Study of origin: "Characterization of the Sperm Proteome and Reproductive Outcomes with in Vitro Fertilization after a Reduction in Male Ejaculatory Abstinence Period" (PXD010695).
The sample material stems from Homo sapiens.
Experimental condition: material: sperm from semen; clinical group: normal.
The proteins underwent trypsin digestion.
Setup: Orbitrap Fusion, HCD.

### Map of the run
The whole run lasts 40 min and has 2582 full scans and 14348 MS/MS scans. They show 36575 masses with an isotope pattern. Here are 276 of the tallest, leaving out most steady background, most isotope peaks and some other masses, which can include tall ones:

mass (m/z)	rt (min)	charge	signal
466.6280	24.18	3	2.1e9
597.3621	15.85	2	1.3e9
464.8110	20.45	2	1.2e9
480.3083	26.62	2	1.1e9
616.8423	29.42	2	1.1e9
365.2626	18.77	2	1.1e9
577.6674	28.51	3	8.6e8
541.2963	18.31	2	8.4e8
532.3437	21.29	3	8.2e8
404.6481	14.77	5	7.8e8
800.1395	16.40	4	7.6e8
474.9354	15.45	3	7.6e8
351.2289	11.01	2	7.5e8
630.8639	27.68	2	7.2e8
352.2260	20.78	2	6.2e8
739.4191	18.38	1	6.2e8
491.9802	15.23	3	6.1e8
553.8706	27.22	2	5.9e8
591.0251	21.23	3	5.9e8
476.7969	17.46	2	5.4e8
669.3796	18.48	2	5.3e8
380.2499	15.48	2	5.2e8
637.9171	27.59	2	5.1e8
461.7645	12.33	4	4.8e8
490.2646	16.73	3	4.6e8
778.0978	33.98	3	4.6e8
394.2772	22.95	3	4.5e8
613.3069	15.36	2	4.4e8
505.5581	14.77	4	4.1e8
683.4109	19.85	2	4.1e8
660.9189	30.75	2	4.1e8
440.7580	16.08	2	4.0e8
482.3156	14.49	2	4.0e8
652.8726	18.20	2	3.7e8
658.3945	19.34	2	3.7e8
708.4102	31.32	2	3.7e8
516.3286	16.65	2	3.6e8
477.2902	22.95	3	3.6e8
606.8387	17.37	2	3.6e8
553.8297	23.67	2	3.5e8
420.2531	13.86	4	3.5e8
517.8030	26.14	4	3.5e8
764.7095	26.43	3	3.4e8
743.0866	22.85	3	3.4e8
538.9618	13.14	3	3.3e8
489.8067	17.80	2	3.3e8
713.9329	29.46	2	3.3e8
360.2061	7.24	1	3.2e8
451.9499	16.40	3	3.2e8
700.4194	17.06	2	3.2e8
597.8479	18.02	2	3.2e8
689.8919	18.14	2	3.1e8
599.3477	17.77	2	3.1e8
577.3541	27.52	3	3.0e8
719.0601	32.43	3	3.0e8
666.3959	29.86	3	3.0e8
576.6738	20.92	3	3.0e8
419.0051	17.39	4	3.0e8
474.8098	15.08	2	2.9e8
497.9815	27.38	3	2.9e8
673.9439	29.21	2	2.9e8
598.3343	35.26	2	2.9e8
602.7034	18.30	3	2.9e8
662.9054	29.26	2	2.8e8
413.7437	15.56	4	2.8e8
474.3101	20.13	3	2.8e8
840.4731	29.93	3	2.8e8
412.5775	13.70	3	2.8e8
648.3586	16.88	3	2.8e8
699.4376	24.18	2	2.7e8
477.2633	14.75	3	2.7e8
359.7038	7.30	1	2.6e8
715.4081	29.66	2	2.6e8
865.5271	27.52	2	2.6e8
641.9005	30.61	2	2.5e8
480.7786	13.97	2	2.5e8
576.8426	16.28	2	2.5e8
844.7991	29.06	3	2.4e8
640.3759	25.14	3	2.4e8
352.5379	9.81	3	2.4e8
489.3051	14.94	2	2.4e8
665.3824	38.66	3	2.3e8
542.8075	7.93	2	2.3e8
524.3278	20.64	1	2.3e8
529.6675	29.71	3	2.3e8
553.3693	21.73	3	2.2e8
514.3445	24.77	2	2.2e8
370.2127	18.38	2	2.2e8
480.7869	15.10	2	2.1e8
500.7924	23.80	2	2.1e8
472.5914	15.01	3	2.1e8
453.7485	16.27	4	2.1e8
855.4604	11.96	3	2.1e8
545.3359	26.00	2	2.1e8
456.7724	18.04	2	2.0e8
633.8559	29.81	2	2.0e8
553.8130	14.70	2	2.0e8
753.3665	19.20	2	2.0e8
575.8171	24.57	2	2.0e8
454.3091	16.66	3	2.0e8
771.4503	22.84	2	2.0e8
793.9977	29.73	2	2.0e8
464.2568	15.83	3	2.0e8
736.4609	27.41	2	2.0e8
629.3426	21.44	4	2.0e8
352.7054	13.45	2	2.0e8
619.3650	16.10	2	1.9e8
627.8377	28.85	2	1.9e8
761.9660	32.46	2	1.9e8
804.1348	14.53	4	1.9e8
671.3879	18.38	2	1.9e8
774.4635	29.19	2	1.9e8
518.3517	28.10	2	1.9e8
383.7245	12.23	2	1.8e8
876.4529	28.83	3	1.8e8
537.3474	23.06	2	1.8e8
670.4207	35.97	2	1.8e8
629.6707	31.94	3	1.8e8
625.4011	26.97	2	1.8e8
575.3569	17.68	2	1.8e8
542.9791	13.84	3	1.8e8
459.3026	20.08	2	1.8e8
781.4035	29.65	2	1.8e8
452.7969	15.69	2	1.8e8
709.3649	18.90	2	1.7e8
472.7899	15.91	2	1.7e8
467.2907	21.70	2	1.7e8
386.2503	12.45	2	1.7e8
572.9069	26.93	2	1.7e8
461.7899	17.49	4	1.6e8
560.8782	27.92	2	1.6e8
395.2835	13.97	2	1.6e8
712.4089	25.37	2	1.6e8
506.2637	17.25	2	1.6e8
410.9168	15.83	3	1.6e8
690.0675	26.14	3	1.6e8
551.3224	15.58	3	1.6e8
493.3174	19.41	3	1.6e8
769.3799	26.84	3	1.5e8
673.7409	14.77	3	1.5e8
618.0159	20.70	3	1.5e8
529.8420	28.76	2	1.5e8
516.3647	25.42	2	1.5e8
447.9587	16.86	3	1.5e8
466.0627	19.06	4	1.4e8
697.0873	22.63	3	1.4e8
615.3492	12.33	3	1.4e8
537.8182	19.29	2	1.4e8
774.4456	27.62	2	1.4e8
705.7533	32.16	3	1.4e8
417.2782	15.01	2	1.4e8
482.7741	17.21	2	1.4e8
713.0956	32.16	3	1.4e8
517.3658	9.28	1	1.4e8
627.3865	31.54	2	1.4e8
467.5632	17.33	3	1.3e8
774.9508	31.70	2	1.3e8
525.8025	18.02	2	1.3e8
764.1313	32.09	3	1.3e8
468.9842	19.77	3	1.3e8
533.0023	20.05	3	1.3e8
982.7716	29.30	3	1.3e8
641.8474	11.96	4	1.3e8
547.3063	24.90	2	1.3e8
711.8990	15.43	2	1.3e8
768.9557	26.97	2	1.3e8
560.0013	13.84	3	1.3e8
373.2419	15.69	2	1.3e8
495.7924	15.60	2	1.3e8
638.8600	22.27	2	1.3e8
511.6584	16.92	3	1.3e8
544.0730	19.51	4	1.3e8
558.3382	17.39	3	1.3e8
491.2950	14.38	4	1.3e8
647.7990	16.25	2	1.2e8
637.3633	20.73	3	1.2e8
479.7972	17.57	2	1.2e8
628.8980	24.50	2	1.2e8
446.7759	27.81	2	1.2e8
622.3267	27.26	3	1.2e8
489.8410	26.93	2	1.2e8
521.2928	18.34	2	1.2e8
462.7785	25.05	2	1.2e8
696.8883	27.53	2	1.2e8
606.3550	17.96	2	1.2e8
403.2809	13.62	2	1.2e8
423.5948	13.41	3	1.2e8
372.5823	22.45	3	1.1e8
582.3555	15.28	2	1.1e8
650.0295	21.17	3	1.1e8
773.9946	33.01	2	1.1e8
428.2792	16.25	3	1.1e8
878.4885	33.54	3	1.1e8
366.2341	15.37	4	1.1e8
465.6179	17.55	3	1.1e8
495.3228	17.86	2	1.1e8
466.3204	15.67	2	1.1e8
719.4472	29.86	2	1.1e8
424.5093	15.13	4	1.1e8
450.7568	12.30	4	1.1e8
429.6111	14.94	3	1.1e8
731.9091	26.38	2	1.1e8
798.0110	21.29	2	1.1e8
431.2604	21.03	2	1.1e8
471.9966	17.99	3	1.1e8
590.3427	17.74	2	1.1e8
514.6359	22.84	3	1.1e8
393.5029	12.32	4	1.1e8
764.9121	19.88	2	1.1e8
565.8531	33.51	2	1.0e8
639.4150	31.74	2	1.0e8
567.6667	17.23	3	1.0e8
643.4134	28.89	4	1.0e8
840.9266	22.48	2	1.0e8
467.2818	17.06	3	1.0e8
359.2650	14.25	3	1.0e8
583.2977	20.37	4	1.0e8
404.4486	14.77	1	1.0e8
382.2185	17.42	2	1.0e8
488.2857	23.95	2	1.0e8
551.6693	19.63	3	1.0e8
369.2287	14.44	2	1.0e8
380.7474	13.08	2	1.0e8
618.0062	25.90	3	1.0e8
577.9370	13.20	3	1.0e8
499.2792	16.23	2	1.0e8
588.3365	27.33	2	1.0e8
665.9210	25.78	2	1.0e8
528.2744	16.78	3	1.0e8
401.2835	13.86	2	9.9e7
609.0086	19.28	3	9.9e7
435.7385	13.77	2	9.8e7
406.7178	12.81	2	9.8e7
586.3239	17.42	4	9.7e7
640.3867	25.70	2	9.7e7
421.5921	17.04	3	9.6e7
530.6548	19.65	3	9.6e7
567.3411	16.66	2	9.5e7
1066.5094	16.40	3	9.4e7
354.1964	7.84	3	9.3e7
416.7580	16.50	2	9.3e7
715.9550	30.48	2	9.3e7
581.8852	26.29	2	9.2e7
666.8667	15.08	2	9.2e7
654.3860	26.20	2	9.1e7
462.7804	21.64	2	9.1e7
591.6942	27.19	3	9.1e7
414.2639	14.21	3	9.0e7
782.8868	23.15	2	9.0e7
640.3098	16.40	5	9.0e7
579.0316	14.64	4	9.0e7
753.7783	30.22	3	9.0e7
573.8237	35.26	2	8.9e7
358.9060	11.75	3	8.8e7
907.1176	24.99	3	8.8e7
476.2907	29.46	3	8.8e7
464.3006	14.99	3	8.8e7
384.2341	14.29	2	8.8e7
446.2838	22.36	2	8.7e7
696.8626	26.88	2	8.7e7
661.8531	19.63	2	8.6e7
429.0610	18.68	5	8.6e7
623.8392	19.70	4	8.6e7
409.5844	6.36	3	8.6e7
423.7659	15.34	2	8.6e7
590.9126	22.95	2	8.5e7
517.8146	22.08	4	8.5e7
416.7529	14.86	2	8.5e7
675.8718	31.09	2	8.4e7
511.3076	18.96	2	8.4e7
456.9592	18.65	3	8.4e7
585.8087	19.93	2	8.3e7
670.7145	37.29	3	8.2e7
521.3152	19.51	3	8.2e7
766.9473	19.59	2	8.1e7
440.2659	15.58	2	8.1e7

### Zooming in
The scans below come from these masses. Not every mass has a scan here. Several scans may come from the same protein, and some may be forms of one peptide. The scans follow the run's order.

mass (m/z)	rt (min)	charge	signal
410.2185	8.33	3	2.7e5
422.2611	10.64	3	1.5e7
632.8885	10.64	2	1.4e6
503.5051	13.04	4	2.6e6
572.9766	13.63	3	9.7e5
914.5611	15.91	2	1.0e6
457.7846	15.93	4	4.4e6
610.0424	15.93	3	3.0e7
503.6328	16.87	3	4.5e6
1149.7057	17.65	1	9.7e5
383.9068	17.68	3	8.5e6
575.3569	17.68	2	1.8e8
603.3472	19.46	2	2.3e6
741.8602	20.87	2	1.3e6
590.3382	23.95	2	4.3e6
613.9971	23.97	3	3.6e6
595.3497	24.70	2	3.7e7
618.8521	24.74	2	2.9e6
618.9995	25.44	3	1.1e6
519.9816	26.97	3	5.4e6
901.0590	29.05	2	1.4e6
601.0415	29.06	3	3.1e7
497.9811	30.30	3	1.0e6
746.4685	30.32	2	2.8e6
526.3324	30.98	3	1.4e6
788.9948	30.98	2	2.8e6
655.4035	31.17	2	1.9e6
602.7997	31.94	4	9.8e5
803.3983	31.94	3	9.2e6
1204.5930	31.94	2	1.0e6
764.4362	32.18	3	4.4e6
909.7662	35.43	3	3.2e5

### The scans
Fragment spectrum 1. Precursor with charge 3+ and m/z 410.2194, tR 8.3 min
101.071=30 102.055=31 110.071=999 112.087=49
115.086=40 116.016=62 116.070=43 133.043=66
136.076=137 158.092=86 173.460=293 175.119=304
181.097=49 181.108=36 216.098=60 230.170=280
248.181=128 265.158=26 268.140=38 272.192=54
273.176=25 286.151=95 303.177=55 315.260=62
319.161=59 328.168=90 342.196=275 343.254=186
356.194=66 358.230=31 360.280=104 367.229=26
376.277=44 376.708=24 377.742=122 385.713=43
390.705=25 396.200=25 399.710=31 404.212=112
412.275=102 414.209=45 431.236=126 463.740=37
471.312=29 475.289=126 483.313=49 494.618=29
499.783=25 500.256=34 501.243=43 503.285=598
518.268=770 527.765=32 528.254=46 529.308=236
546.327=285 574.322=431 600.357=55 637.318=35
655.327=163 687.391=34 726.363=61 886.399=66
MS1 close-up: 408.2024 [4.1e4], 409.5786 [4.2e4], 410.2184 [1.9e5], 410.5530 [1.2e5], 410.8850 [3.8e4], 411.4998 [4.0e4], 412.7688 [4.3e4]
Call: [+229.1629]-LC[+57.0215]AHSQQR
Match confidence: 99%
From: Glypican-3 (GPC3, P51654)
Matched peaks: Imm-Q (101.071); Imm-H (110.071); Imm-R-NH3 (112.087); Imm-C(cam) (133.043); y1-NH3 (158.092); y1 (175.119); internal SQ (216.098); intact tag (230.170); y2-NH3 (286.151); y2 (303.177); a1 (315.260); y5-H2O^2+ (319.161); y5^2+ (328.168); b1 (343.254); b4^2+ (356.194); b5-H2O^2+ (390.705); b5^2+ (399.710); precursor-H2O^3+ (404.212); y3-NH3 (414.209); y3 (431.236); b6^2+ (463.740); a2 (475.289); y4-H2O (500.256); y4-NH3 (501.243); b2 (503.285); y4 (518.268); b7^2+ (527.765); a3 (546.327); b3 (574.322); y5-H2O (637.318); y5 (655.327); y6 (726.363); y7 (886.399)

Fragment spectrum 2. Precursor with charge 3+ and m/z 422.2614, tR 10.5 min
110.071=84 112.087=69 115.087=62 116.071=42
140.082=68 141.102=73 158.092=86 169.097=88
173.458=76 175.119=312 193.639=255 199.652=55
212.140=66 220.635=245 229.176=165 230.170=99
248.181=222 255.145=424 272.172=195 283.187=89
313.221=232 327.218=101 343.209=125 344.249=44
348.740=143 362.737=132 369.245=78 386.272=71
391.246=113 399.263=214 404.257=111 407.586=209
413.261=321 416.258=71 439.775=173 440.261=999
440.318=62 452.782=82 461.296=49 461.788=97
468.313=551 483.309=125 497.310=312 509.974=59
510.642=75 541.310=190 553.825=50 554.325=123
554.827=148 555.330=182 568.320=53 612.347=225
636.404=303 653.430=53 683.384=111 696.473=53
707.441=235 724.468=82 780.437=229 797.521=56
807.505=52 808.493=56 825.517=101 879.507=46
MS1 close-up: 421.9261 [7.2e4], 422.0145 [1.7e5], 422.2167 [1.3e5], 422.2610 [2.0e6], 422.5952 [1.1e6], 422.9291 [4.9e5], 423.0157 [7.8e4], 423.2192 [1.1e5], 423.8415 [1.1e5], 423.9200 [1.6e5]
Call: [+229.1629]-RVPAATPAPR
Match confidence: 99%
From: CMT1A duplicated region transcript 15 protein (CDRT15, Q96T59)
Matched peaks: Imm-R-NH3 (112.087); internal PA-CO (141.102); y1-NH3 (158.092); internal PA (169.097); y1 (175.119); b1^2+ (193.639); y4^2+ (220.635); intact tag (230.170); y2-NH3 (255.145); y2 (272.172); b3-NH3^2+ (283.187); b4^2+ (327.218); y3 (343.209); b5^2+ (362.737); b1 (386.272); b6-H2O^2+ (404.257); b6^2+ (413.261); precursor-H2O^3+ (416.258); y4 (440.261); b7-H2O^2+ (452.782); b7^2+ (461.788); b2-NH3 (468.313); b8^2+ (497.310); y5 (541.310); y6 (612.347); b4-NH3 (636.404); b4 (653.430); y7 (683.384); a5 (696.473); b5-NH3 (707.441); b5 (724.468); y8 (780.437); a6 (797.521); b6-H2O (807.505); b6-NH3 (808.493); b6 (825.517); y9 (879.507)

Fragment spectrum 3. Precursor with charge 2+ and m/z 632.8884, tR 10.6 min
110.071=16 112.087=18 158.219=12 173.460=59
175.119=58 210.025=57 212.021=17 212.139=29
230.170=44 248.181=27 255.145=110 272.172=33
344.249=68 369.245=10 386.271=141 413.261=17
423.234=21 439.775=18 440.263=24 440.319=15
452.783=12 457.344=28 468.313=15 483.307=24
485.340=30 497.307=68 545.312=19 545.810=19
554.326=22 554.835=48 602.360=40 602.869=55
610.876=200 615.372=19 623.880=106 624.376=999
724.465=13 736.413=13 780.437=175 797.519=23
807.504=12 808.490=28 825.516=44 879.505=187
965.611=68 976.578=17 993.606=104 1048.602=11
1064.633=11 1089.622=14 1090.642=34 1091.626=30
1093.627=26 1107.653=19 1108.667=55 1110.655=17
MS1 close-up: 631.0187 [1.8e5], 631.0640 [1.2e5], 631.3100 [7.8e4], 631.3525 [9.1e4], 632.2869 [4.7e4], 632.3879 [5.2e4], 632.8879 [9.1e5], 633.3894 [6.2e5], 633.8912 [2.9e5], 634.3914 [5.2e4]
Same neutral mass as scan 2, at another charge and at about the same time. Recurring here: that scan's b6, b6^2+, b8^2+, y1, y2, y4, y8 and y9.
Call: [+229.1629]-RVPAATPAPR
Match confidence: 99%
From: CMT1A duplicated region transcript 15 protein (CDRT15, Q96T59)
Matched peaks: Imm-R-NH3 (112.087); y1 (175.119); intact tag (230.170); y2-NH3 (255.145); y2 (272.172); b1 (386.271); b6^2+ (413.261); y4-NH3 (423.234); y4 (440.263); b7-H2O^2+ (452.783); a2 (457.344); b2-NH3 (468.313); b2 (485.340); b8^2+ (497.307); precursor-H2O^2+ (623.880); precursor-NH3^2+ (624.376); b5 (724.465); y8 (780.437); a6 (797.519); b6-H2O (807.504); b6-NH3 (808.490); b6 (825.516); y9 (879.505); a8 (965.611); b8-NH3 (976.578); b8 (993.606)

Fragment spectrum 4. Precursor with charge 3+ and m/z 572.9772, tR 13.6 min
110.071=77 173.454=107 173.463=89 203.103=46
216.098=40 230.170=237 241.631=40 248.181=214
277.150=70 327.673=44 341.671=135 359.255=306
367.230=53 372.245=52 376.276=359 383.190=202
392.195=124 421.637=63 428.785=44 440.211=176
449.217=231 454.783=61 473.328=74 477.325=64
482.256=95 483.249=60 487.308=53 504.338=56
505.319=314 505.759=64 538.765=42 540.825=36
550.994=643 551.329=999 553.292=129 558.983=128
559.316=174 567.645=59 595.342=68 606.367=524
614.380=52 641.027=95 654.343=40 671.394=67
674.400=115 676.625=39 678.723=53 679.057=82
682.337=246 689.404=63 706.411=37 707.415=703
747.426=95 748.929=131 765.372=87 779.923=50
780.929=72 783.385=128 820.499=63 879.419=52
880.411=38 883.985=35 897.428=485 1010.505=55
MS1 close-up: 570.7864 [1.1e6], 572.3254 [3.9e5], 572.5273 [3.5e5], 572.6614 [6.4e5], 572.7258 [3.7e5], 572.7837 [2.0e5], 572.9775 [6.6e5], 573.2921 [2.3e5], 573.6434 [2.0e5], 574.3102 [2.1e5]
Call: [+229.1629]-HDAETNITTEK[+229.1629]
Match confidence: 99%
From: Kinesin-like protein KIF1A (KIF1A, Q12756)
Matched peaks: Imm-H (110.071); internal TT (203.103); internal TN (216.098); intact tag (230.170); b2^2+ (241.631); b3^2+ (277.150); b4^2+ (341.671); b1 (367.230); y1 (376.276); b5-H2O^2+ (383.190); b5^2+ (392.195); b6-H2O^2+ (440.211); b6^2+ (449.217); b2 (482.256); y2-H2O (487.308); y2 (505.319); b7^2+ (505.759); b3 (553.292); y3 (606.367); a4 (654.343); b4 (682.337); y4-H2O (689.404); y4 (707.415); b5-H2O (765.372); b5 (783.385); y5 (820.499); b6-H2O (879.419); b6 (897.428); b7 (1010.505)

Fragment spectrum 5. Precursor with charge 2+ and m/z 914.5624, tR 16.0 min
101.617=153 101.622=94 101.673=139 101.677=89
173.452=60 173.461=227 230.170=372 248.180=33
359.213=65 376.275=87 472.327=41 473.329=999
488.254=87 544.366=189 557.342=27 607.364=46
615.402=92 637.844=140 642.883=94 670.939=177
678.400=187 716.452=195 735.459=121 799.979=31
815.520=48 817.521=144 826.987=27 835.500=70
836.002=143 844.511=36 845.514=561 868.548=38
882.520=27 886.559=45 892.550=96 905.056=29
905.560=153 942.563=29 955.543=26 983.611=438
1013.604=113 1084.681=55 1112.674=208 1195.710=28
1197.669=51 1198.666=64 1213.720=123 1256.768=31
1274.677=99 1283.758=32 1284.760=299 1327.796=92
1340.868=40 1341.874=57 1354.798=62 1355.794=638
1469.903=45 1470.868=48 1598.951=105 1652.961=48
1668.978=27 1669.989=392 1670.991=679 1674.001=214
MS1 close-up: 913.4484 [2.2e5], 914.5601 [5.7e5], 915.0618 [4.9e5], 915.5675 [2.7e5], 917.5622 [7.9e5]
Call: [+229.1629]-EEK[+229.1629]PAVTAAPK[+229.1629]
Match confidence: 99%
From: Alpha-crystallin B chain (CRYAB, P02511)
Matched peaks: intact tag (230.170); b1 (359.213); y1 (376.275); y2 (473.329); b2 (488.254); y3 (544.366); b7^2+ (607.364); y4 (615.402); b8^2+ (642.883); y9^2+ (670.939); b9^2+ (678.400); y5 (716.452); y10^2+ (735.459); y6 (815.520); a3 (817.521); b3 (845.514); y7-H2O (868.548); y7 (886.559); precursor-H2O^2+ (905.560); b4 (942.563); y8 (983.611); b5 (1013.604); a6 (1084.681); b6 (1112.674); b7-H2O (1195.710); b7 (1213.720); a8 (1256.768); b8 (1284.760); a9 (1327.796); y9 (1340.868); y9 M+1 (1341.874); b9 (1355.794); y10 (1469.903)

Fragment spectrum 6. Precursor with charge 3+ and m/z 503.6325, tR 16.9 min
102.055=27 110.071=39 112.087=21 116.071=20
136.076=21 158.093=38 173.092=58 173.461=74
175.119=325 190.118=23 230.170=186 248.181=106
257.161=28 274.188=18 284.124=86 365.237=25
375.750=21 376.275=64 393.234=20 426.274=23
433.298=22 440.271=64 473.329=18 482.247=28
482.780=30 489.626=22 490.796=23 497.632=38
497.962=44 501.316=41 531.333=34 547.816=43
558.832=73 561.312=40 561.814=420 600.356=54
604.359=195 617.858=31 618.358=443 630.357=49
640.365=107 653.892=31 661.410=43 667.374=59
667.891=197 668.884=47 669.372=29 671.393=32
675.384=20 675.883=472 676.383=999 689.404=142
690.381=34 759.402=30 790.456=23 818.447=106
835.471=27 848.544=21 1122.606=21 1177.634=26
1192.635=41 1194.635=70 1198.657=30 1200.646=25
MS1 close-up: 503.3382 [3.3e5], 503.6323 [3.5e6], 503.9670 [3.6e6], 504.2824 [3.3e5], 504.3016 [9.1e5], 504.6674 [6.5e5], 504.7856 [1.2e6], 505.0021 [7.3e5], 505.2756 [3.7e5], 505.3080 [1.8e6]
Call: [+229.1629]-YK[+229.1629]EENLVR
Match confidence: 99%
From: Mechanosensitive cation channel TMEM63A (TMEM63A, O94886)
Matched peaks: Imm-E (102.055); Imm-R-NH3 (112.087); Imm-Y (136.076); y1-NH3 (158.093); y1 (175.119); intact tag (230.170); y2-NH3 (257.161); y2 (274.188); a1 (365.237); b2^2+ (375.750); b1 (393.234); b3^2+ (440.271); precursor-H2O^3+ (497.632); precursor-NH3^3+ (497.962); y4 (501.316); y7^2+ (558.832); b5^2+ (561.814); b6^2+ (618.358); y5 (630.357); b7^2+ (667.891); y6 (759.402)

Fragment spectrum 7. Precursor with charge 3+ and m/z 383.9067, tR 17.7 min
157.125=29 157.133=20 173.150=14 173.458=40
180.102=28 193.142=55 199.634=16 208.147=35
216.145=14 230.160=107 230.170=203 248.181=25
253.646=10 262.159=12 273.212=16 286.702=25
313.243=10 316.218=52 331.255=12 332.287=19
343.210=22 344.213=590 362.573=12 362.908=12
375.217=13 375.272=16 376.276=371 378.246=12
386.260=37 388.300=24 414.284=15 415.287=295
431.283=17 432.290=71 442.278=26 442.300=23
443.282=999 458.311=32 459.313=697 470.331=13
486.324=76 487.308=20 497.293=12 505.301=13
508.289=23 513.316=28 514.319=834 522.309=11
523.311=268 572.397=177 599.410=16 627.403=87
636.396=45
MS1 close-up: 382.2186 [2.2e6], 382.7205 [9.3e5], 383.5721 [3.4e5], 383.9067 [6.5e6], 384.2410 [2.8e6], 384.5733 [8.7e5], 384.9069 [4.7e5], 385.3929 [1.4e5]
Call: [+229.1629]-AAAALM[+15.9949]K[+229.1629]
Match confidence: 85%
From: Inactive rhomboid protein 1 (RHBDF1, Q96CC6)
Matched peaks: y2-CH4SO^2+ (230.160); intact tag (230.170); y2-NH3^2+ (253.646); y2^2+ (262.159); a1 (273.212); precursor-CH4SO^3+ (362.573); precursor-CH4SO^3+ M+1 (362.908); y1 (376.276); a3 (415.287); b3 (443.282); y2-CH4SO (459.313); a4 (486.324); y2-H2O (505.301); b4 (514.319); y2 (523.311); y3-CH4SO (572.397); a5 (599.410); b5 (627.403); y3 (636.396)

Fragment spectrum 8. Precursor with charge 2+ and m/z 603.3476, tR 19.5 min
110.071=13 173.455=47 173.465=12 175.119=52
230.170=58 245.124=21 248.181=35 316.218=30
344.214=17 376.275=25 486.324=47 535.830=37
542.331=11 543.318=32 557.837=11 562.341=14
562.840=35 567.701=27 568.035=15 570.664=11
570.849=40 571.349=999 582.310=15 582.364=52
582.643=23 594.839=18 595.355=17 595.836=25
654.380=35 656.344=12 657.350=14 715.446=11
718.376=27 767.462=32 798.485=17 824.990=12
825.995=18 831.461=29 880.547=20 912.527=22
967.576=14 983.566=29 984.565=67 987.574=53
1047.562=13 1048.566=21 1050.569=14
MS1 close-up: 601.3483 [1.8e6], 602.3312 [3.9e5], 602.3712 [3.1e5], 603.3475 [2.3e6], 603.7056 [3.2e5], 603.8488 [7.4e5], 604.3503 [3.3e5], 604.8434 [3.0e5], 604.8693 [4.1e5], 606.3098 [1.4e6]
Call: [+229.1629]-NM[+15.9949]INIISR
Match confidence: 90%
From: Arginine--tRNA ligase, cytoplasmic (RARS1, P54136)
Matched peaks: y1 (175.119); intact tag (230.170); y2-NH3 (245.124); a1 (316.218); b1 (344.214); precursor-CH4SO^2+ (571.349); precursor-NH3^2+ (594.839); b4-CH4SO (654.380); y6 (715.446); b4 (718.376); b5-CH4SO (767.462); y7-CH4SO (798.485); b5 (831.461); b6-CH4SO (880.547); b7-CH4SO (967.576)

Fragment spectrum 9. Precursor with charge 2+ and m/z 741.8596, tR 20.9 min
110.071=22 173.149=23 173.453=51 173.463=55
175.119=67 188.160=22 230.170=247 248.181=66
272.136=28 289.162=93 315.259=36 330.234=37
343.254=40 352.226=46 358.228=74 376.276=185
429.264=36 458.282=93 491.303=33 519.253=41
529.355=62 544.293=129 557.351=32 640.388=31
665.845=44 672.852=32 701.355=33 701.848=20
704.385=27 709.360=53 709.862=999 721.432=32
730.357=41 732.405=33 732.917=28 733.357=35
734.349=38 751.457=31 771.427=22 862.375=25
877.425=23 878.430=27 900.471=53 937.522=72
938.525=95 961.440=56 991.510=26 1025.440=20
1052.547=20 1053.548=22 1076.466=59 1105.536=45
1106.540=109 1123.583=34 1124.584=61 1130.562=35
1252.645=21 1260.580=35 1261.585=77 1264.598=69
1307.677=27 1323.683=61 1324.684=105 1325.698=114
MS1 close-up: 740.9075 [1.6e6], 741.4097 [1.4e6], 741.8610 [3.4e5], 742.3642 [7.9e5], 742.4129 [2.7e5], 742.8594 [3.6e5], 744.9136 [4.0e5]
Call: [+229.1629]-LDVM[+15.9949]METENR
Match confidence: 85%
From: Lysosomal alpha-glucosidase (GAA, P10253)
Matched peaks: y1 (175.119); intact tag (230.170); y2-NH3 (272.136); y2 (289.162); a1 (315.259); b1 (343.254); b2 (458.282); y4 (519.253); a3 (529.355); b3 (557.351); b4-CH4SO (640.388); b4 (704.385); precursor-CH4SO^2+ (709.862); b5-CH4SO (771.427); y7-CH4SO (862.375); b6-CH4SO (900.471); y8-CH4SO (961.440); y8 (1025.440); y9-CH4SO (1076.466); b8-CH4SO (1130.562)

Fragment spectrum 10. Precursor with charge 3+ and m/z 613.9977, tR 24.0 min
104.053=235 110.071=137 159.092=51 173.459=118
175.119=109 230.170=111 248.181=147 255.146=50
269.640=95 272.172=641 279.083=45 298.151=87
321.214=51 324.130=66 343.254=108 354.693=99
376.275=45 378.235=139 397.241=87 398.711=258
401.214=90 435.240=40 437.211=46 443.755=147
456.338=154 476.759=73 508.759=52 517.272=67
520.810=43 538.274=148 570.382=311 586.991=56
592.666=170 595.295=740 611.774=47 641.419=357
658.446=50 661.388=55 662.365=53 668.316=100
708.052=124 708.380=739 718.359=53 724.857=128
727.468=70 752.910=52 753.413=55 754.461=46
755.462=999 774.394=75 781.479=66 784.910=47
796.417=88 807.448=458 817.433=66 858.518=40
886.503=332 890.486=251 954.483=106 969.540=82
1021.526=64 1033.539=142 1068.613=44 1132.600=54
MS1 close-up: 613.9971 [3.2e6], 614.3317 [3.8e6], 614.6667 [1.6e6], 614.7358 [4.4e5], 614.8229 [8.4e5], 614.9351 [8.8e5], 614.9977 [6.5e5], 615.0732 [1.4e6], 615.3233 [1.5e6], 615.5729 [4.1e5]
Call: [+229.1629]-LINANMM[+15.9949]VLGHEPR
Match confidence: 99%
From: 26S proteasome non-ATPase regulatory subunit 14 (PSMD14, O00487)
Matched peaks: Imm-M (104.053); Imm-H (110.071); y1 (175.119); intact tag (230.170); y2-NH3 (255.146); y4^2+ (269.640); y2 (272.172); internal MM[+15.9949] (279.083); y5^2+ (298.151); internal GHE (324.130); b1 (343.254); y6^2+ (354.693); y3 (401.214); internal LGHE (437.211); b2 (456.338); y4 (538.274); b3 (570.382); precursor-CH4SO^3+ (592.666); y5 (595.295); b4 (641.419); y6 (708.380); a5 (727.468); b5 (755.462); b12^2+ (784.910); y7 (807.448); b6 (886.503); y8-CH4SO (890.486); y8 (954.483); b7-CH4SO (969.540); y9-CH4SO (1021.526); b7 (1033.539); b8-CH4SO (1068.613); b8 (1132.600)

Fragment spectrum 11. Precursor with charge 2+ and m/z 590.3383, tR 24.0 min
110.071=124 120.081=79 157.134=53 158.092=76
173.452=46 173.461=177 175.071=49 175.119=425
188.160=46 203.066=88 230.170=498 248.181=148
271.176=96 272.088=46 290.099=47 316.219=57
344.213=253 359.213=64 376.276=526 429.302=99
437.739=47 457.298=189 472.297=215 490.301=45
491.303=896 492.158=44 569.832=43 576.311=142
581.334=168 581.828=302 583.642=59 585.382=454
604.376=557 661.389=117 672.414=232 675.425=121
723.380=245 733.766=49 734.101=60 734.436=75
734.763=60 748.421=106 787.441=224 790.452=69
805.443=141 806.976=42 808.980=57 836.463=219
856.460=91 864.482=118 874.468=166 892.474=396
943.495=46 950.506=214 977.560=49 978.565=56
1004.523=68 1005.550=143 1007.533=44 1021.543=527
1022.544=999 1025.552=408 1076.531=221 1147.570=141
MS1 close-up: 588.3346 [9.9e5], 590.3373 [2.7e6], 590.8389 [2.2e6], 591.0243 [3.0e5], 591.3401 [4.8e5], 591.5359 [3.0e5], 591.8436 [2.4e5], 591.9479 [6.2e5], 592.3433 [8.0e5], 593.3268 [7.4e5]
Call: [+229.1629]-NLFGSGSLR
Match confidence: 99%
From: Kinesin-like protein KIF1A (KIF1A, Q12756)
Matched peaks: Imm-F (120.081); y1-NH3 (158.092); y1 (175.119); intact tag (230.170); y2-NH3 (271.176); a1 (316.219); b1 (344.213); a2 (429.302); b2 (457.298); y6 (576.311); precursor-H2O^2+ (581.334); precursor-NH3^2+ (581.828); b4 (661.389); y7 (723.380); b5 (748.421); b6 (805.443); y8 (836.463); a7 (864.482); b7-H2O (874.468); b7 (892.474); a8 (977.560); a8 M+1 (978.565); b8 (1005.550)

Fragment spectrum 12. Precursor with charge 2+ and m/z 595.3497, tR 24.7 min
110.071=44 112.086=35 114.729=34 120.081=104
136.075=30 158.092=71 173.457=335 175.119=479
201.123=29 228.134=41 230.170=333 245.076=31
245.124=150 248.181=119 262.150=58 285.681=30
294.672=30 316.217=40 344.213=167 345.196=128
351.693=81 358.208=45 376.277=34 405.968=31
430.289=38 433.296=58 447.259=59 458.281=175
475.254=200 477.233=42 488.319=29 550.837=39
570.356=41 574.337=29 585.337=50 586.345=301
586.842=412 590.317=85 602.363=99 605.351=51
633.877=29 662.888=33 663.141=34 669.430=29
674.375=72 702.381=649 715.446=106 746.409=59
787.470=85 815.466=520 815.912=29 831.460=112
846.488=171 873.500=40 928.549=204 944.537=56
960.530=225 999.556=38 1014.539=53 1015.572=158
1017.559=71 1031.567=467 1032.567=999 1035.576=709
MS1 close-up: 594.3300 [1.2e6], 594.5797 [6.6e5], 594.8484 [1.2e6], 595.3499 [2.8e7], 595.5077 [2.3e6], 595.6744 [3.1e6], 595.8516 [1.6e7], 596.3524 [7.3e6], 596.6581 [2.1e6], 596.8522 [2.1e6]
Compared with scan 8, the neutral mass is about 16.00 Da lighter. Shared peaks include scan 8's b1, y1 and y6. Shifted by that mass: that scan's b4 to 702.381, b5 to 815.466.
Call: [+229.1629]-NMINIISR
Match confidence: 99%
From: Arginine--tRNA ligase, cytoplasmic (RARS1, P54136)
Matched peaks: Imm-R-NH3 (112.086); y1-NH3 (158.092); y1 (175.119); internal IS (201.123); internal IN (228.134); intact tag (230.170); y2-NH3 (245.124); y2 (262.150); a1 (316.217); b1 (344.213); y3-NH3 (358.208); a2 (447.259); b2 (475.254); y4 (488.319); y5-NH3 (585.337); precursor-H2O^2+ (586.345); precursor-NH3^2+ (586.842); y5 (602.363); b4 (702.381); y6 (715.446); a5 (787.470); b5 (815.466); y7 (846.488); b6 (928.549); b7 (1015.572)

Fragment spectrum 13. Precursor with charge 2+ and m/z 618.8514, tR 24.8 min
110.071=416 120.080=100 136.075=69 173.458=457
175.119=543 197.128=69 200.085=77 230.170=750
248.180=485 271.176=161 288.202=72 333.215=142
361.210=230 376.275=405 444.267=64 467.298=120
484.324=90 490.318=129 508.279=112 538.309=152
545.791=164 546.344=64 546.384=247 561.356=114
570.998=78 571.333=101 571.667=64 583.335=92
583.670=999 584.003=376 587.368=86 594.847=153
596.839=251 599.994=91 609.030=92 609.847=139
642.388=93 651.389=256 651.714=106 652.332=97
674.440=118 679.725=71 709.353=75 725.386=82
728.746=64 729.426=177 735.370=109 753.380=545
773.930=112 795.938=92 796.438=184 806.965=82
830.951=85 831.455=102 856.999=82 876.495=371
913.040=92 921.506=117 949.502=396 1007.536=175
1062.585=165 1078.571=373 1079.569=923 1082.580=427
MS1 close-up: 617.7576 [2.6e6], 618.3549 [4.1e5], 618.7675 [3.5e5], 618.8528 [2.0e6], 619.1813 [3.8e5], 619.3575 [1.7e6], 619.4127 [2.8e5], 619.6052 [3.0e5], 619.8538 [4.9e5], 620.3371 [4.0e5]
Call: [+229.1629]-MFSGTPVIR
Match confidence: 99%
From: Growth arrest-specific protein 6 (GAS6, Q14393)
Matched peaks: Imm-F (120.080); y1 (175.119); intact tag (230.170); y2-NH3 (271.176); y2 (288.202); a1 (333.215); b1 (361.210); y4-NH3 (467.298); y4 (484.324); b2 (508.279); precursor-H2O^2+ (609.847); y6 (642.388); b4 (652.332); a5 (725.386); y7 (729.426); b5-H2O (735.370); b5 (753.380); y8 (876.495); a7 (921.506); b7 (949.502); b8 (1062.585)

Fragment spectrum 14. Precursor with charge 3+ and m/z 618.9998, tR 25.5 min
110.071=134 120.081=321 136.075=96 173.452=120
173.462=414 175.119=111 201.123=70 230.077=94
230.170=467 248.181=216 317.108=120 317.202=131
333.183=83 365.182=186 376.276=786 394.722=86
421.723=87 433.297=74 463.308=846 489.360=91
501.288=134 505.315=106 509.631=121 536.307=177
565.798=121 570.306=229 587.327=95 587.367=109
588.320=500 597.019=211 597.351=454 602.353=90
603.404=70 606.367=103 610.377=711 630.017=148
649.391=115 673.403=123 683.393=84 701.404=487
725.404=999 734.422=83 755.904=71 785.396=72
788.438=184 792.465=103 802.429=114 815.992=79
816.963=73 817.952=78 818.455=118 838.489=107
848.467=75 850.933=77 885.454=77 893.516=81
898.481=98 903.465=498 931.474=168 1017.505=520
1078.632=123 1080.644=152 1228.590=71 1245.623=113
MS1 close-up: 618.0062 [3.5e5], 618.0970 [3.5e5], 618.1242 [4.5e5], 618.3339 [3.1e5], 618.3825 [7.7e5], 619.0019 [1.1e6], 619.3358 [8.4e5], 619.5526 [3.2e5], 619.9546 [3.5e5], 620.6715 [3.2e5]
Call: [+229.1629]-SPSSLSDNLDFSK[+229.1629]
Match confidence: 99%
From: Radial spoke head 10 homolog B (RSPH10B, P0C881) (or a close relative)
Matched peaks: Imm-F (120.081); internal SL (201.123); internal DN (230.077); intact tag (230.170); internal SDN (317.108); b1 (317.202); y1 (376.276); y2 (463.308); b3 (501.288); b4-H2O (570.306); b4 (588.320); y3 (610.377); b5-H2O (683.393); b5 (701.404); y4 (725.404); b6 (788.438); y5 (838.489); b7-H2O (885.454); b7 (903.465); b8 (1017.505); b10-NH3 (1228.590); b10 (1245.623)

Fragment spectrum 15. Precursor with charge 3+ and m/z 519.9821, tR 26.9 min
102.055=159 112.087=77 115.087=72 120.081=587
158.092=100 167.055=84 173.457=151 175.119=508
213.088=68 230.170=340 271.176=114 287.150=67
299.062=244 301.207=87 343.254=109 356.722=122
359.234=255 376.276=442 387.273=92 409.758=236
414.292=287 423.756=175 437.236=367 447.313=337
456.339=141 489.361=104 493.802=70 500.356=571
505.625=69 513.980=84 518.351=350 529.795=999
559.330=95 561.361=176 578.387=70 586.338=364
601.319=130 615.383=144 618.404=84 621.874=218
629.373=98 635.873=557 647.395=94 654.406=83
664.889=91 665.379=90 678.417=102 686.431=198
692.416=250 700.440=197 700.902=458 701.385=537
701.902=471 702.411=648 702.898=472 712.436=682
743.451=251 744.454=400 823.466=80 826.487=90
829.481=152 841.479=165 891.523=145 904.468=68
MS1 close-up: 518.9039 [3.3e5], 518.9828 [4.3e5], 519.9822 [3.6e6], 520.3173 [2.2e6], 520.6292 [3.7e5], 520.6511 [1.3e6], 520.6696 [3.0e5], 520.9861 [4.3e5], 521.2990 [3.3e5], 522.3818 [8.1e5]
Call: [+229.1629]-ALFRQ[+0.9840]PDLVLR
Match confidence: 99%
From: Gem-associated protein 4 (GEMIN4, P57678)
Matched peaks: Imm-R-NH3 (112.087); Imm-F (120.081); y1-NH3 (158.092); y1 (175.119); internal PD (213.088); intact tag (230.170); y2-NH3 (271.176); b1 (301.207); y6^2+ (356.722); b4^2+ (359.234); y3 (387.273); b2 (414.292); b5^2+ (423.756); y4 (500.356); precursor-H2O^3+ (513.980); b7^2+ (529.795); b3 (561.361); b8^2+ (586.338); y5 (615.383); y10^2+ (629.373); b9^2+ (635.873); b10^2+ (692.416); b4-NH3 (700.440); y6 (712.436); y7-H2O (823.466); b5-NH3 (829.481); y7 (841.479)

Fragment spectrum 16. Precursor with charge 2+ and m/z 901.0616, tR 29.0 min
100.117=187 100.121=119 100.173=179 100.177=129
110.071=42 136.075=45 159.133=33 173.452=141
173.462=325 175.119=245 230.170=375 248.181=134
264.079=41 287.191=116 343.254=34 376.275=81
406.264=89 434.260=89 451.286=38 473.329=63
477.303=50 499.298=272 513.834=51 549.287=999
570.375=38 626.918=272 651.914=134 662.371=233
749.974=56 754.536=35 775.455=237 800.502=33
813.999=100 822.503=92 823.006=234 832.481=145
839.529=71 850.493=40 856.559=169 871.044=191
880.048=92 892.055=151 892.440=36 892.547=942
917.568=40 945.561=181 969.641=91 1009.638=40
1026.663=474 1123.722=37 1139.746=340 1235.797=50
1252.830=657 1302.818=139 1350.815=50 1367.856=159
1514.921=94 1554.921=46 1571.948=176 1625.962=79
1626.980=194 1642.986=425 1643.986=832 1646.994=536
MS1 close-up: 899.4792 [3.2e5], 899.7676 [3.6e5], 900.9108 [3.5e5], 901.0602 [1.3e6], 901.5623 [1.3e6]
Call: [+229.1629]-GFDILGIK[+229.1629]PVQR
Match confidence: 99%
From: Arginine--tRNA ligase, cytoplasmic (RARS1, P54136)
Matched peaks: y1 (175.119); intact tag (230.170); b1 (287.191); a2 (406.264); b2 (434.260); y4 (499.298); y7^2+ (513.834); b3 (549.287); y8^2+ (570.375); y9^2+ (626.918); b8^2+ (651.914); b4 (662.371); b10^2+ (749.974); b5 (775.455); b11^2+ (813.999); b6 (832.481); y5-NH3 (839.529); y5 (856.559); precursor-H2O^2+ (892.055); precursor-NH3^2+ (892.547); a7 (917.568); b7 (945.561); y6 (969.641); y7-NH3 (1009.638); y7 (1026.663); y8 (1139.746); y9-NH3 (1235.797); y9 (1252.830); b8 (1302.818); y10 (1367.856); y11 (1514.921)

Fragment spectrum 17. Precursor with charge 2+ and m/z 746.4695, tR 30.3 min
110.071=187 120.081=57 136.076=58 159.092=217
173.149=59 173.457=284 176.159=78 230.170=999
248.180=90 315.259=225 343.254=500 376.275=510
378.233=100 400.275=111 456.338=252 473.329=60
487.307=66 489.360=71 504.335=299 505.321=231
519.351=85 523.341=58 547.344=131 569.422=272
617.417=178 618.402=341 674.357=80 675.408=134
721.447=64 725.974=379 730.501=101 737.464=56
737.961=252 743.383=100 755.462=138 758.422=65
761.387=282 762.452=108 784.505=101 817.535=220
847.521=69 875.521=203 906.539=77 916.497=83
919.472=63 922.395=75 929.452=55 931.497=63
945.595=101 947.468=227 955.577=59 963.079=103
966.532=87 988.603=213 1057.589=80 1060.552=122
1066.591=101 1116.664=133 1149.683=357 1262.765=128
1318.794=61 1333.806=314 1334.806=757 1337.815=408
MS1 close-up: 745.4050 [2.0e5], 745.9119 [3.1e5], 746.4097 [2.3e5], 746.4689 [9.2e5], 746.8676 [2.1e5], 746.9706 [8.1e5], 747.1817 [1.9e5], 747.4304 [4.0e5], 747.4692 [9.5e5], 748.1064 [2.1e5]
Call: [+229.1629]-IGFQSLIQK[+229.1629]
Match confidence: 99%
From: Myotubularin-related protein 12 (MTMR12, Q9C0I1)
Matched peaks: Imm-F (120.081); intact tag (230.170); a1 (315.259); b1 (343.254); y1 (376.275); b2 (400.275); y2-NH3 (487.307); y2 (504.335); a3 (519.351); b3 (547.344); y3 (617.417); b4 (675.408); y4 (730.501); precursor-H2O^2+ (737.464); precursor-NH3^2+ (737.961); y5 (817.535); a6 (847.521); b6 (875.521); y6 (945.595); b7 (988.603); b8 (1116.664); y8 (1149.683)

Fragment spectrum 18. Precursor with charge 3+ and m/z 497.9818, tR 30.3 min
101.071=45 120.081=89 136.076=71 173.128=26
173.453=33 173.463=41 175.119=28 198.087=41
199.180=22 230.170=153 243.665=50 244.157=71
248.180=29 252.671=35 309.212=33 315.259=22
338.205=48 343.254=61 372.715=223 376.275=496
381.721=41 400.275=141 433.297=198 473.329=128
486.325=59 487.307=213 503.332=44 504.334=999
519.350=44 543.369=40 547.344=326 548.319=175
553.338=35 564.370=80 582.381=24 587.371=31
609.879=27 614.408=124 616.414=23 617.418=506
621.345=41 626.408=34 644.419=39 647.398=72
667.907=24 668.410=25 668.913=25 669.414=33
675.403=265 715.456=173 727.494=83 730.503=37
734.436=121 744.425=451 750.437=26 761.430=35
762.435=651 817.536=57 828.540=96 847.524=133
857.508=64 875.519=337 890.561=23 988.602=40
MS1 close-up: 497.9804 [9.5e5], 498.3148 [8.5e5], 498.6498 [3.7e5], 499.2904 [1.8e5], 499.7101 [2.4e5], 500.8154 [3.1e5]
The same neutral mass as scan 17, at another charge and at about the same time. Shared peaks include that scan's b4, b6, b7, y1, y2, y3, y4 and y5.
Call: [+229.1629]-IGFQSLIQK[+229.1629]
Match confidence: 99%
From: Myotubularin-related protein 12 (MTMR12, Q9C0I1)
Matched peaks: Imm-Q (101.071); Imm-F (120.081); intact tag (230.170); y2-NH3^2+ (244.157); y2^2+ (252.671); y3^2+ (309.212); a1 (315.259); b1 (343.254); y1 (376.275); b2 (400.275); y2-H2O (486.325); y2-NH3 (487.307); y2 (504.334); a3 (519.350); b3 (547.344); y3 (617.418); b4 (675.403); y4 (730.503); a5 (734.436); b5-H2O (744.425); b5 (762.435); y5 (817.536); a6 (847.524); b6-H2O (857.508); b6 (875.519); b7 (988.602)

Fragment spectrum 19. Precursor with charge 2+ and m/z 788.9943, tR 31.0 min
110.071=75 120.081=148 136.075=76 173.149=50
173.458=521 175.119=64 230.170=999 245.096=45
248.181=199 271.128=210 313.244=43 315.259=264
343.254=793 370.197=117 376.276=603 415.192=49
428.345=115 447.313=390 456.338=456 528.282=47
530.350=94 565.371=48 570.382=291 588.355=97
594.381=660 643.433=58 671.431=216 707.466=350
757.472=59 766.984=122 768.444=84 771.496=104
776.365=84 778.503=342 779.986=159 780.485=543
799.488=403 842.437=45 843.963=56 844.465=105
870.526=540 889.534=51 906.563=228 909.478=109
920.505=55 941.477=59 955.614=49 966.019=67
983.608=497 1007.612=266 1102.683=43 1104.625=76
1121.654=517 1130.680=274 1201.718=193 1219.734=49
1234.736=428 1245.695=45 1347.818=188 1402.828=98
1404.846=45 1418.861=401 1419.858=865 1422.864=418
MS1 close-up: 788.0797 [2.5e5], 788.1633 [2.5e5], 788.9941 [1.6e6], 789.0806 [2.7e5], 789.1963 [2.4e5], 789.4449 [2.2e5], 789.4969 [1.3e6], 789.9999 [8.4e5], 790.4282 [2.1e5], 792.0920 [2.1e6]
Call: [+229.1629]-LINTQAIFAK[+229.1629]
Match confidence: 99%
From: Deoxyhypusine synthase (DHPS, P49366)
Matched peaks: Imm-F (120.081); intact tag (230.170); a1 (315.259); b1 (343.254); y1 (376.276); internal NTQA (415.192); a2 (428.345); y2 (447.313); b2 (456.338); b3 (570.382); y3 (594.381); a4 (643.433); b4 (671.431); y4 (707.466); a5 (771.496); y5 (778.503); precursor-H2O^2+ (779.986); precursor-NH3^2+ (780.485); b5 (799.488); b6 (870.526); y6-NH3 (889.534); y6 (906.563); a7 (955.614); b7 (983.608); y7 (1007.612); a8 (1102.683); y8-NH3 (1104.625); y8 (1121.654); b8 (1130.680); b9 (1201.718); y9 (1234.736)

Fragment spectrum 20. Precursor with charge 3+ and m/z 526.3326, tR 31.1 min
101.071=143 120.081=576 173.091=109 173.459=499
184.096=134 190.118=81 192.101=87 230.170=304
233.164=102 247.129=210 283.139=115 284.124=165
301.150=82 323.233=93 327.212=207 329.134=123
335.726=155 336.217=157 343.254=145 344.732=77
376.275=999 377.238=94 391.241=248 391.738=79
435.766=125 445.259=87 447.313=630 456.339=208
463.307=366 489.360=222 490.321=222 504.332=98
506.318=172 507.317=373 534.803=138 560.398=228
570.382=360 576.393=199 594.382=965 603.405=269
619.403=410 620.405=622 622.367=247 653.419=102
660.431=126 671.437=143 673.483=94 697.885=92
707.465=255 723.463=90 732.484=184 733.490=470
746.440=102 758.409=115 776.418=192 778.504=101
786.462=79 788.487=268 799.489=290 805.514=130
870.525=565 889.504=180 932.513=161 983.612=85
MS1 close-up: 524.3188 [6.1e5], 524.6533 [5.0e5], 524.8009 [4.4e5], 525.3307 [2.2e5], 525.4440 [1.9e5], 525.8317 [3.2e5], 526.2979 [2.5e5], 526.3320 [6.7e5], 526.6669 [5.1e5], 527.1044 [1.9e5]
Same neutral mass as scan 19, at another charge and at about the same time. The peaks in common include that scan's b5, b6, b7, y1, y2, y3, y4 and y5.
Call: [+229.1629]-LINTQAIFAK[+229.1629]
Match confidence: 99%
From: Deoxyhypusine synthase (DHPS, P49366)
Matched peaks: Imm-Q (101.071); Imm-F (120.081); intact tag (230.170); internal TQA-H2O (283.139); internal TQA (301.150); b1 (343.254); y1 (376.275); y2 (447.313); b2 (456.339); b3 (570.382); y3 (594.382); b4-H2O (653.419); y4 (707.465); y5 (778.504); b5 (799.489); b6 (870.525); b7 (983.612)

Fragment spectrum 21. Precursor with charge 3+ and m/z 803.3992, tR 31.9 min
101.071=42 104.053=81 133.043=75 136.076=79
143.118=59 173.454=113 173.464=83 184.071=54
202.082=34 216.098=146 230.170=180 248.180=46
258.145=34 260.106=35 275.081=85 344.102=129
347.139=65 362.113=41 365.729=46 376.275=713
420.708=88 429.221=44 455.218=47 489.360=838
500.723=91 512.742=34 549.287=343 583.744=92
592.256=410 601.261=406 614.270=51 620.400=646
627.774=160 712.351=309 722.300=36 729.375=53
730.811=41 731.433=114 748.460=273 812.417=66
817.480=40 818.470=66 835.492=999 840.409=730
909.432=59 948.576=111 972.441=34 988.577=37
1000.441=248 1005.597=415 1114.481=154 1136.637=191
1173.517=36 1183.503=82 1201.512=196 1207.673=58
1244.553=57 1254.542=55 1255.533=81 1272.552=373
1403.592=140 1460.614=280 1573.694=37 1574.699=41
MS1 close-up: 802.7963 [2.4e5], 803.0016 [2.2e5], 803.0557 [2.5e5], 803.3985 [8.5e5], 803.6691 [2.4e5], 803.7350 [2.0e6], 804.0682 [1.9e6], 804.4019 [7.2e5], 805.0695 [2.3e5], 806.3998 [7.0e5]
Call: [+229.1629]-FGDYQC[+57.0215]NSAMGISQMLK[+229.1629]
Match confidence: 99%
From: Arginine--tRNA ligase, cytoplasmic (RARS1, P54136)
Matched peaks: Imm-Q (101.071); Imm-M (104.053); Imm-C(cam) (133.043); Imm-Y (136.076); internal NS-H2O (184.071); internal NS (202.082); internal SQ (216.098); intact tag (230.170); internal GIS (258.145); internal QM (260.106); internal C[+57.0215]N (275.081); internal C[+57.0215]NS-H2O (344.102); internal SQM (347.139); internal C[+57.0215]NS (362.113); y1 (376.275); y2 (489.360); b3 (549.287); y3 (620.400); b4 (712.351); y4-NH3 (731.433); y4 (748.460); a5 (812.417); y5-H2O (817.480); y5-NH3 (818.470); y5 (835.492); b5 (840.409); y6 (948.576); a6 (972.441); y7-NH3 (988.577); b6 (1000.441); y7 (1005.597); b7 (1114.481); y8 (1136.637); a8 (1173.517); b8-H2O (1183.503); b8 (1201.512); y9 (1207.673); a9 (1244.553); b9-H2O (1254.542); b9-NH3 (1255.533); b9 (1272.552); b10 (1403.592); b11 (1460.614); b12 (1573.694); b12 M+1 (1574.699)

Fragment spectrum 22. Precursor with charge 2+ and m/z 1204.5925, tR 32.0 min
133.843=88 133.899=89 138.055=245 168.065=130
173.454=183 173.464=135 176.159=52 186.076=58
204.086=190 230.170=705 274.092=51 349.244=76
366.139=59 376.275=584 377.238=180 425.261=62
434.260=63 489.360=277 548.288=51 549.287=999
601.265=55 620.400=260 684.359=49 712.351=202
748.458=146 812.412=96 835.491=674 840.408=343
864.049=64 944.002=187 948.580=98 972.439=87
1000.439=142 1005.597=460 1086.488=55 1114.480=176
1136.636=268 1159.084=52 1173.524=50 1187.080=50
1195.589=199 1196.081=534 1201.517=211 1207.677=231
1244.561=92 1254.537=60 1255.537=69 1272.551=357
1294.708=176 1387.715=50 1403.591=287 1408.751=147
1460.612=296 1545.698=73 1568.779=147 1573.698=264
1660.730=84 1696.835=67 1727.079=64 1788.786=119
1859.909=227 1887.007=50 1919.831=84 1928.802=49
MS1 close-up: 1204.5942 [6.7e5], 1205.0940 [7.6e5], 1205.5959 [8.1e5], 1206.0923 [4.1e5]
The same neutral mass as scan 21, in a different charge state and at about the same time. Shared peaks include that scan's y2, y3, y4, y5, y6, y7, y8 and y9.
Call: [+229.1629]-FGDYQC[+57.0215]NSAMGISQMLK[+229.1629]
Match confidence: 99%
From: Arginine--tRNA ligase, cytoplasmic (RARS1, P54136)
Matched peaks: intact tag (230.170); a1 (349.244); y1 (376.275); b1 (377.238); b2 (434.260); y2 (489.360); b3 (549.287); y3 (620.400); a4 (684.359); b4 (712.351); y4 (748.458); a5 (812.412); y5 (835.491); b5 (840.408); y6 (948.580); a6 (972.439); b6 (1000.439); y7 (1005.597); a7 (1086.488); b7 (1114.480); y8 (1136.636); a8 (1173.524); precursor-H2O^2+ (1195.589); precursor-NH3^2+ (1196.081); b8 (1201.517); y9 (1207.677); a9 (1244.561); b9-H2O (1254.537); b9-H2O M+1 (1255.537); b9 (1272.551); y10 (1294.708); b10 (1403.591); y11 (1408.751); b11 (1460.612); a12 (1545.698); y12 (1568.779); b12 (1573.698); b13 (1660.730); y13 (1696.835); b14 (1788.786); y14 (1859.909); b15 (1919.831)

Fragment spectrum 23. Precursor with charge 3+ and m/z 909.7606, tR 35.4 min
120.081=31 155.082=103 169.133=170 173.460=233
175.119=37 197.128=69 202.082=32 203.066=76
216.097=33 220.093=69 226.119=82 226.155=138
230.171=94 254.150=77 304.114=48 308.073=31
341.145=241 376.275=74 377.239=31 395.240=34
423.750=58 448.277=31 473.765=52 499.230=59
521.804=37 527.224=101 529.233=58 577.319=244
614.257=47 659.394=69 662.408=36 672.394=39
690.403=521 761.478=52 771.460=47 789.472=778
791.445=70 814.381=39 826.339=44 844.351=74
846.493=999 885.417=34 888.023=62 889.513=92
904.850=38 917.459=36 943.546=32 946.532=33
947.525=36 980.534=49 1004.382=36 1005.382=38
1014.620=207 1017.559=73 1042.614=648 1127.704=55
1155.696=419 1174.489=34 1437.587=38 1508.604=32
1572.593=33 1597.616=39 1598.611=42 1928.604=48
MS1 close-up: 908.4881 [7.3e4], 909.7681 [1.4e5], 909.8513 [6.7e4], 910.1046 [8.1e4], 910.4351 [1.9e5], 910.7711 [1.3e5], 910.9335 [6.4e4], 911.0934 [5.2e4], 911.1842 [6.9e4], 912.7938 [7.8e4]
Call: none found

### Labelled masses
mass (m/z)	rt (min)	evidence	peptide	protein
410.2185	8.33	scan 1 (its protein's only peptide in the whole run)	[+229.1629]-LC[+57.0215]AHSQQR	GPC3 (rests on one peptide)
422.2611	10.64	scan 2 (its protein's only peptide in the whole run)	[+229.1629]-RVPAATPAPR	CDRT15 (rests on one peptide)
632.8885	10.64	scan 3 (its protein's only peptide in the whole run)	[+229.1629]-RVPAATPAPR	CDRT15 (rests on one peptide)
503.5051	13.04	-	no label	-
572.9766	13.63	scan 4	[+229.1629]-HDAETNITTEK[+229.1629]	KIF1A
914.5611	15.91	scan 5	[+229.1629]-EEK[+229.1629]PAVTAAPK[+229.1629]	CRYAB
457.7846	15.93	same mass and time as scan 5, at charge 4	[+229.1629]-EEK[+229.1629]PAVTAAPK[+229.1629]	CRYAB
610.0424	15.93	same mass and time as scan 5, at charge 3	[+229.1629]-EEK[+229.1629]PAVTAAPK[+229.1629]	CRYAB
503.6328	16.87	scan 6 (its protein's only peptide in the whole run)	[+229.1629]-YK[+229.1629]EENLVR	TMEM63A (rests on one peptide)
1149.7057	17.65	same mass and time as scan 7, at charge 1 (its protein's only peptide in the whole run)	[+229.1629]-AAAALM[+15.9949]K[+229.1629]	RHBDF1 (rests on one peptide)
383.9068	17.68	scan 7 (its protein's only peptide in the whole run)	[+229.1629]-AAAALM[+15.9949]K[+229.1629]	RHBDF1 (rests on one peptide)
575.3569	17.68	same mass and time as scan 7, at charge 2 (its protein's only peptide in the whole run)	[+229.1629]-AAAALM[+15.9949]K[+229.1629]	RHBDF1 (rests on one peptide)
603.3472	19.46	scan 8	[+229.1629]-NM[+15.9949]INIISR	RARS1
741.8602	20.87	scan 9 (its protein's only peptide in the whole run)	[+229.1629]-LDVM[+15.9949]METENR	GAA (rests on one peptide)
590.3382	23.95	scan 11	[+229.1629]-NLFGSGSLR	KIF1A
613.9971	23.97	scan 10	[+229.1629]-LINANMM[+15.9949]VLGHEPR	PSMD14
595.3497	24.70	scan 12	[+229.1629]-NMINIISR	RARS1
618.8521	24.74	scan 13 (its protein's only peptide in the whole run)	[+229.1629]-MFSGTPVIR	GAS6 (rests on one peptide)
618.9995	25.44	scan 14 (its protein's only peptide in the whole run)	[+229.1629]-SPSSLSDNLDFSK[+229.1629]	RSPH10B (or a close relative) (rests on one peptide)
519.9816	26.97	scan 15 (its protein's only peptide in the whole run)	[+229.1629]-ALFRQ[+0.9840]PDLVLR	GEMIN4 (rests on one peptide)
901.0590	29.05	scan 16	[+229.1629]-GFDILGIK[+229.1629]PVQR	RARS1
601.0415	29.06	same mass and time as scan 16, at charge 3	[+229.1629]-GFDILGIK[+229.1629]PVQR	RARS1
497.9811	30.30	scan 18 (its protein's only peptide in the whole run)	[+229.1629]-IGFQSLIQK[+229.1629]	MTMR12 (rests on one peptide)
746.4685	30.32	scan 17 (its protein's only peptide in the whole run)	[+229.1629]-IGFQSLIQK[+229.1629]	MTMR12 (rests on one peptide)
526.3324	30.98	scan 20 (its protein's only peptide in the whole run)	[+229.1629]-LINTQAIFAK[+229.1629]	DHPS (rests on one peptide)
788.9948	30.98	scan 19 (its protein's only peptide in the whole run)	[+229.1629]-LINTQAIFAK[+229.1629]	DHPS (rests on one peptide)
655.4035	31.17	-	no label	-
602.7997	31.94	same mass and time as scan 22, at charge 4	[+229.1629]-FGDYQC[+57.0215]NSAMGISQMLK[+229.1629]	RARS1
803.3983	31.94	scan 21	[+229.1629]-FGDYQC[+57.0215]NSAMGISQMLK[+229.1629]	RARS1
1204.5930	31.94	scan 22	[+229.1629]-FGDYQC[+57.0215]NSAMGISQMLK[+229.1629]	RARS1
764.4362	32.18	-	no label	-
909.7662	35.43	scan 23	no label	-

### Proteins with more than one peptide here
- Scans 4 and 11: 2 peptides of Kinesin-like protein KIF1A (KIF1A, Q12756). These scans cover residues 230-240 and 1306-1314 of its 1690 residues.
- Scans 8, 12, 16, 21 and 22: 3 peptides of Arginine--tRNA ligase, cytoplasmic (RARS1, P54136). These scans cover residues 72-79, 110-126 and 648-659 of its 660 residues.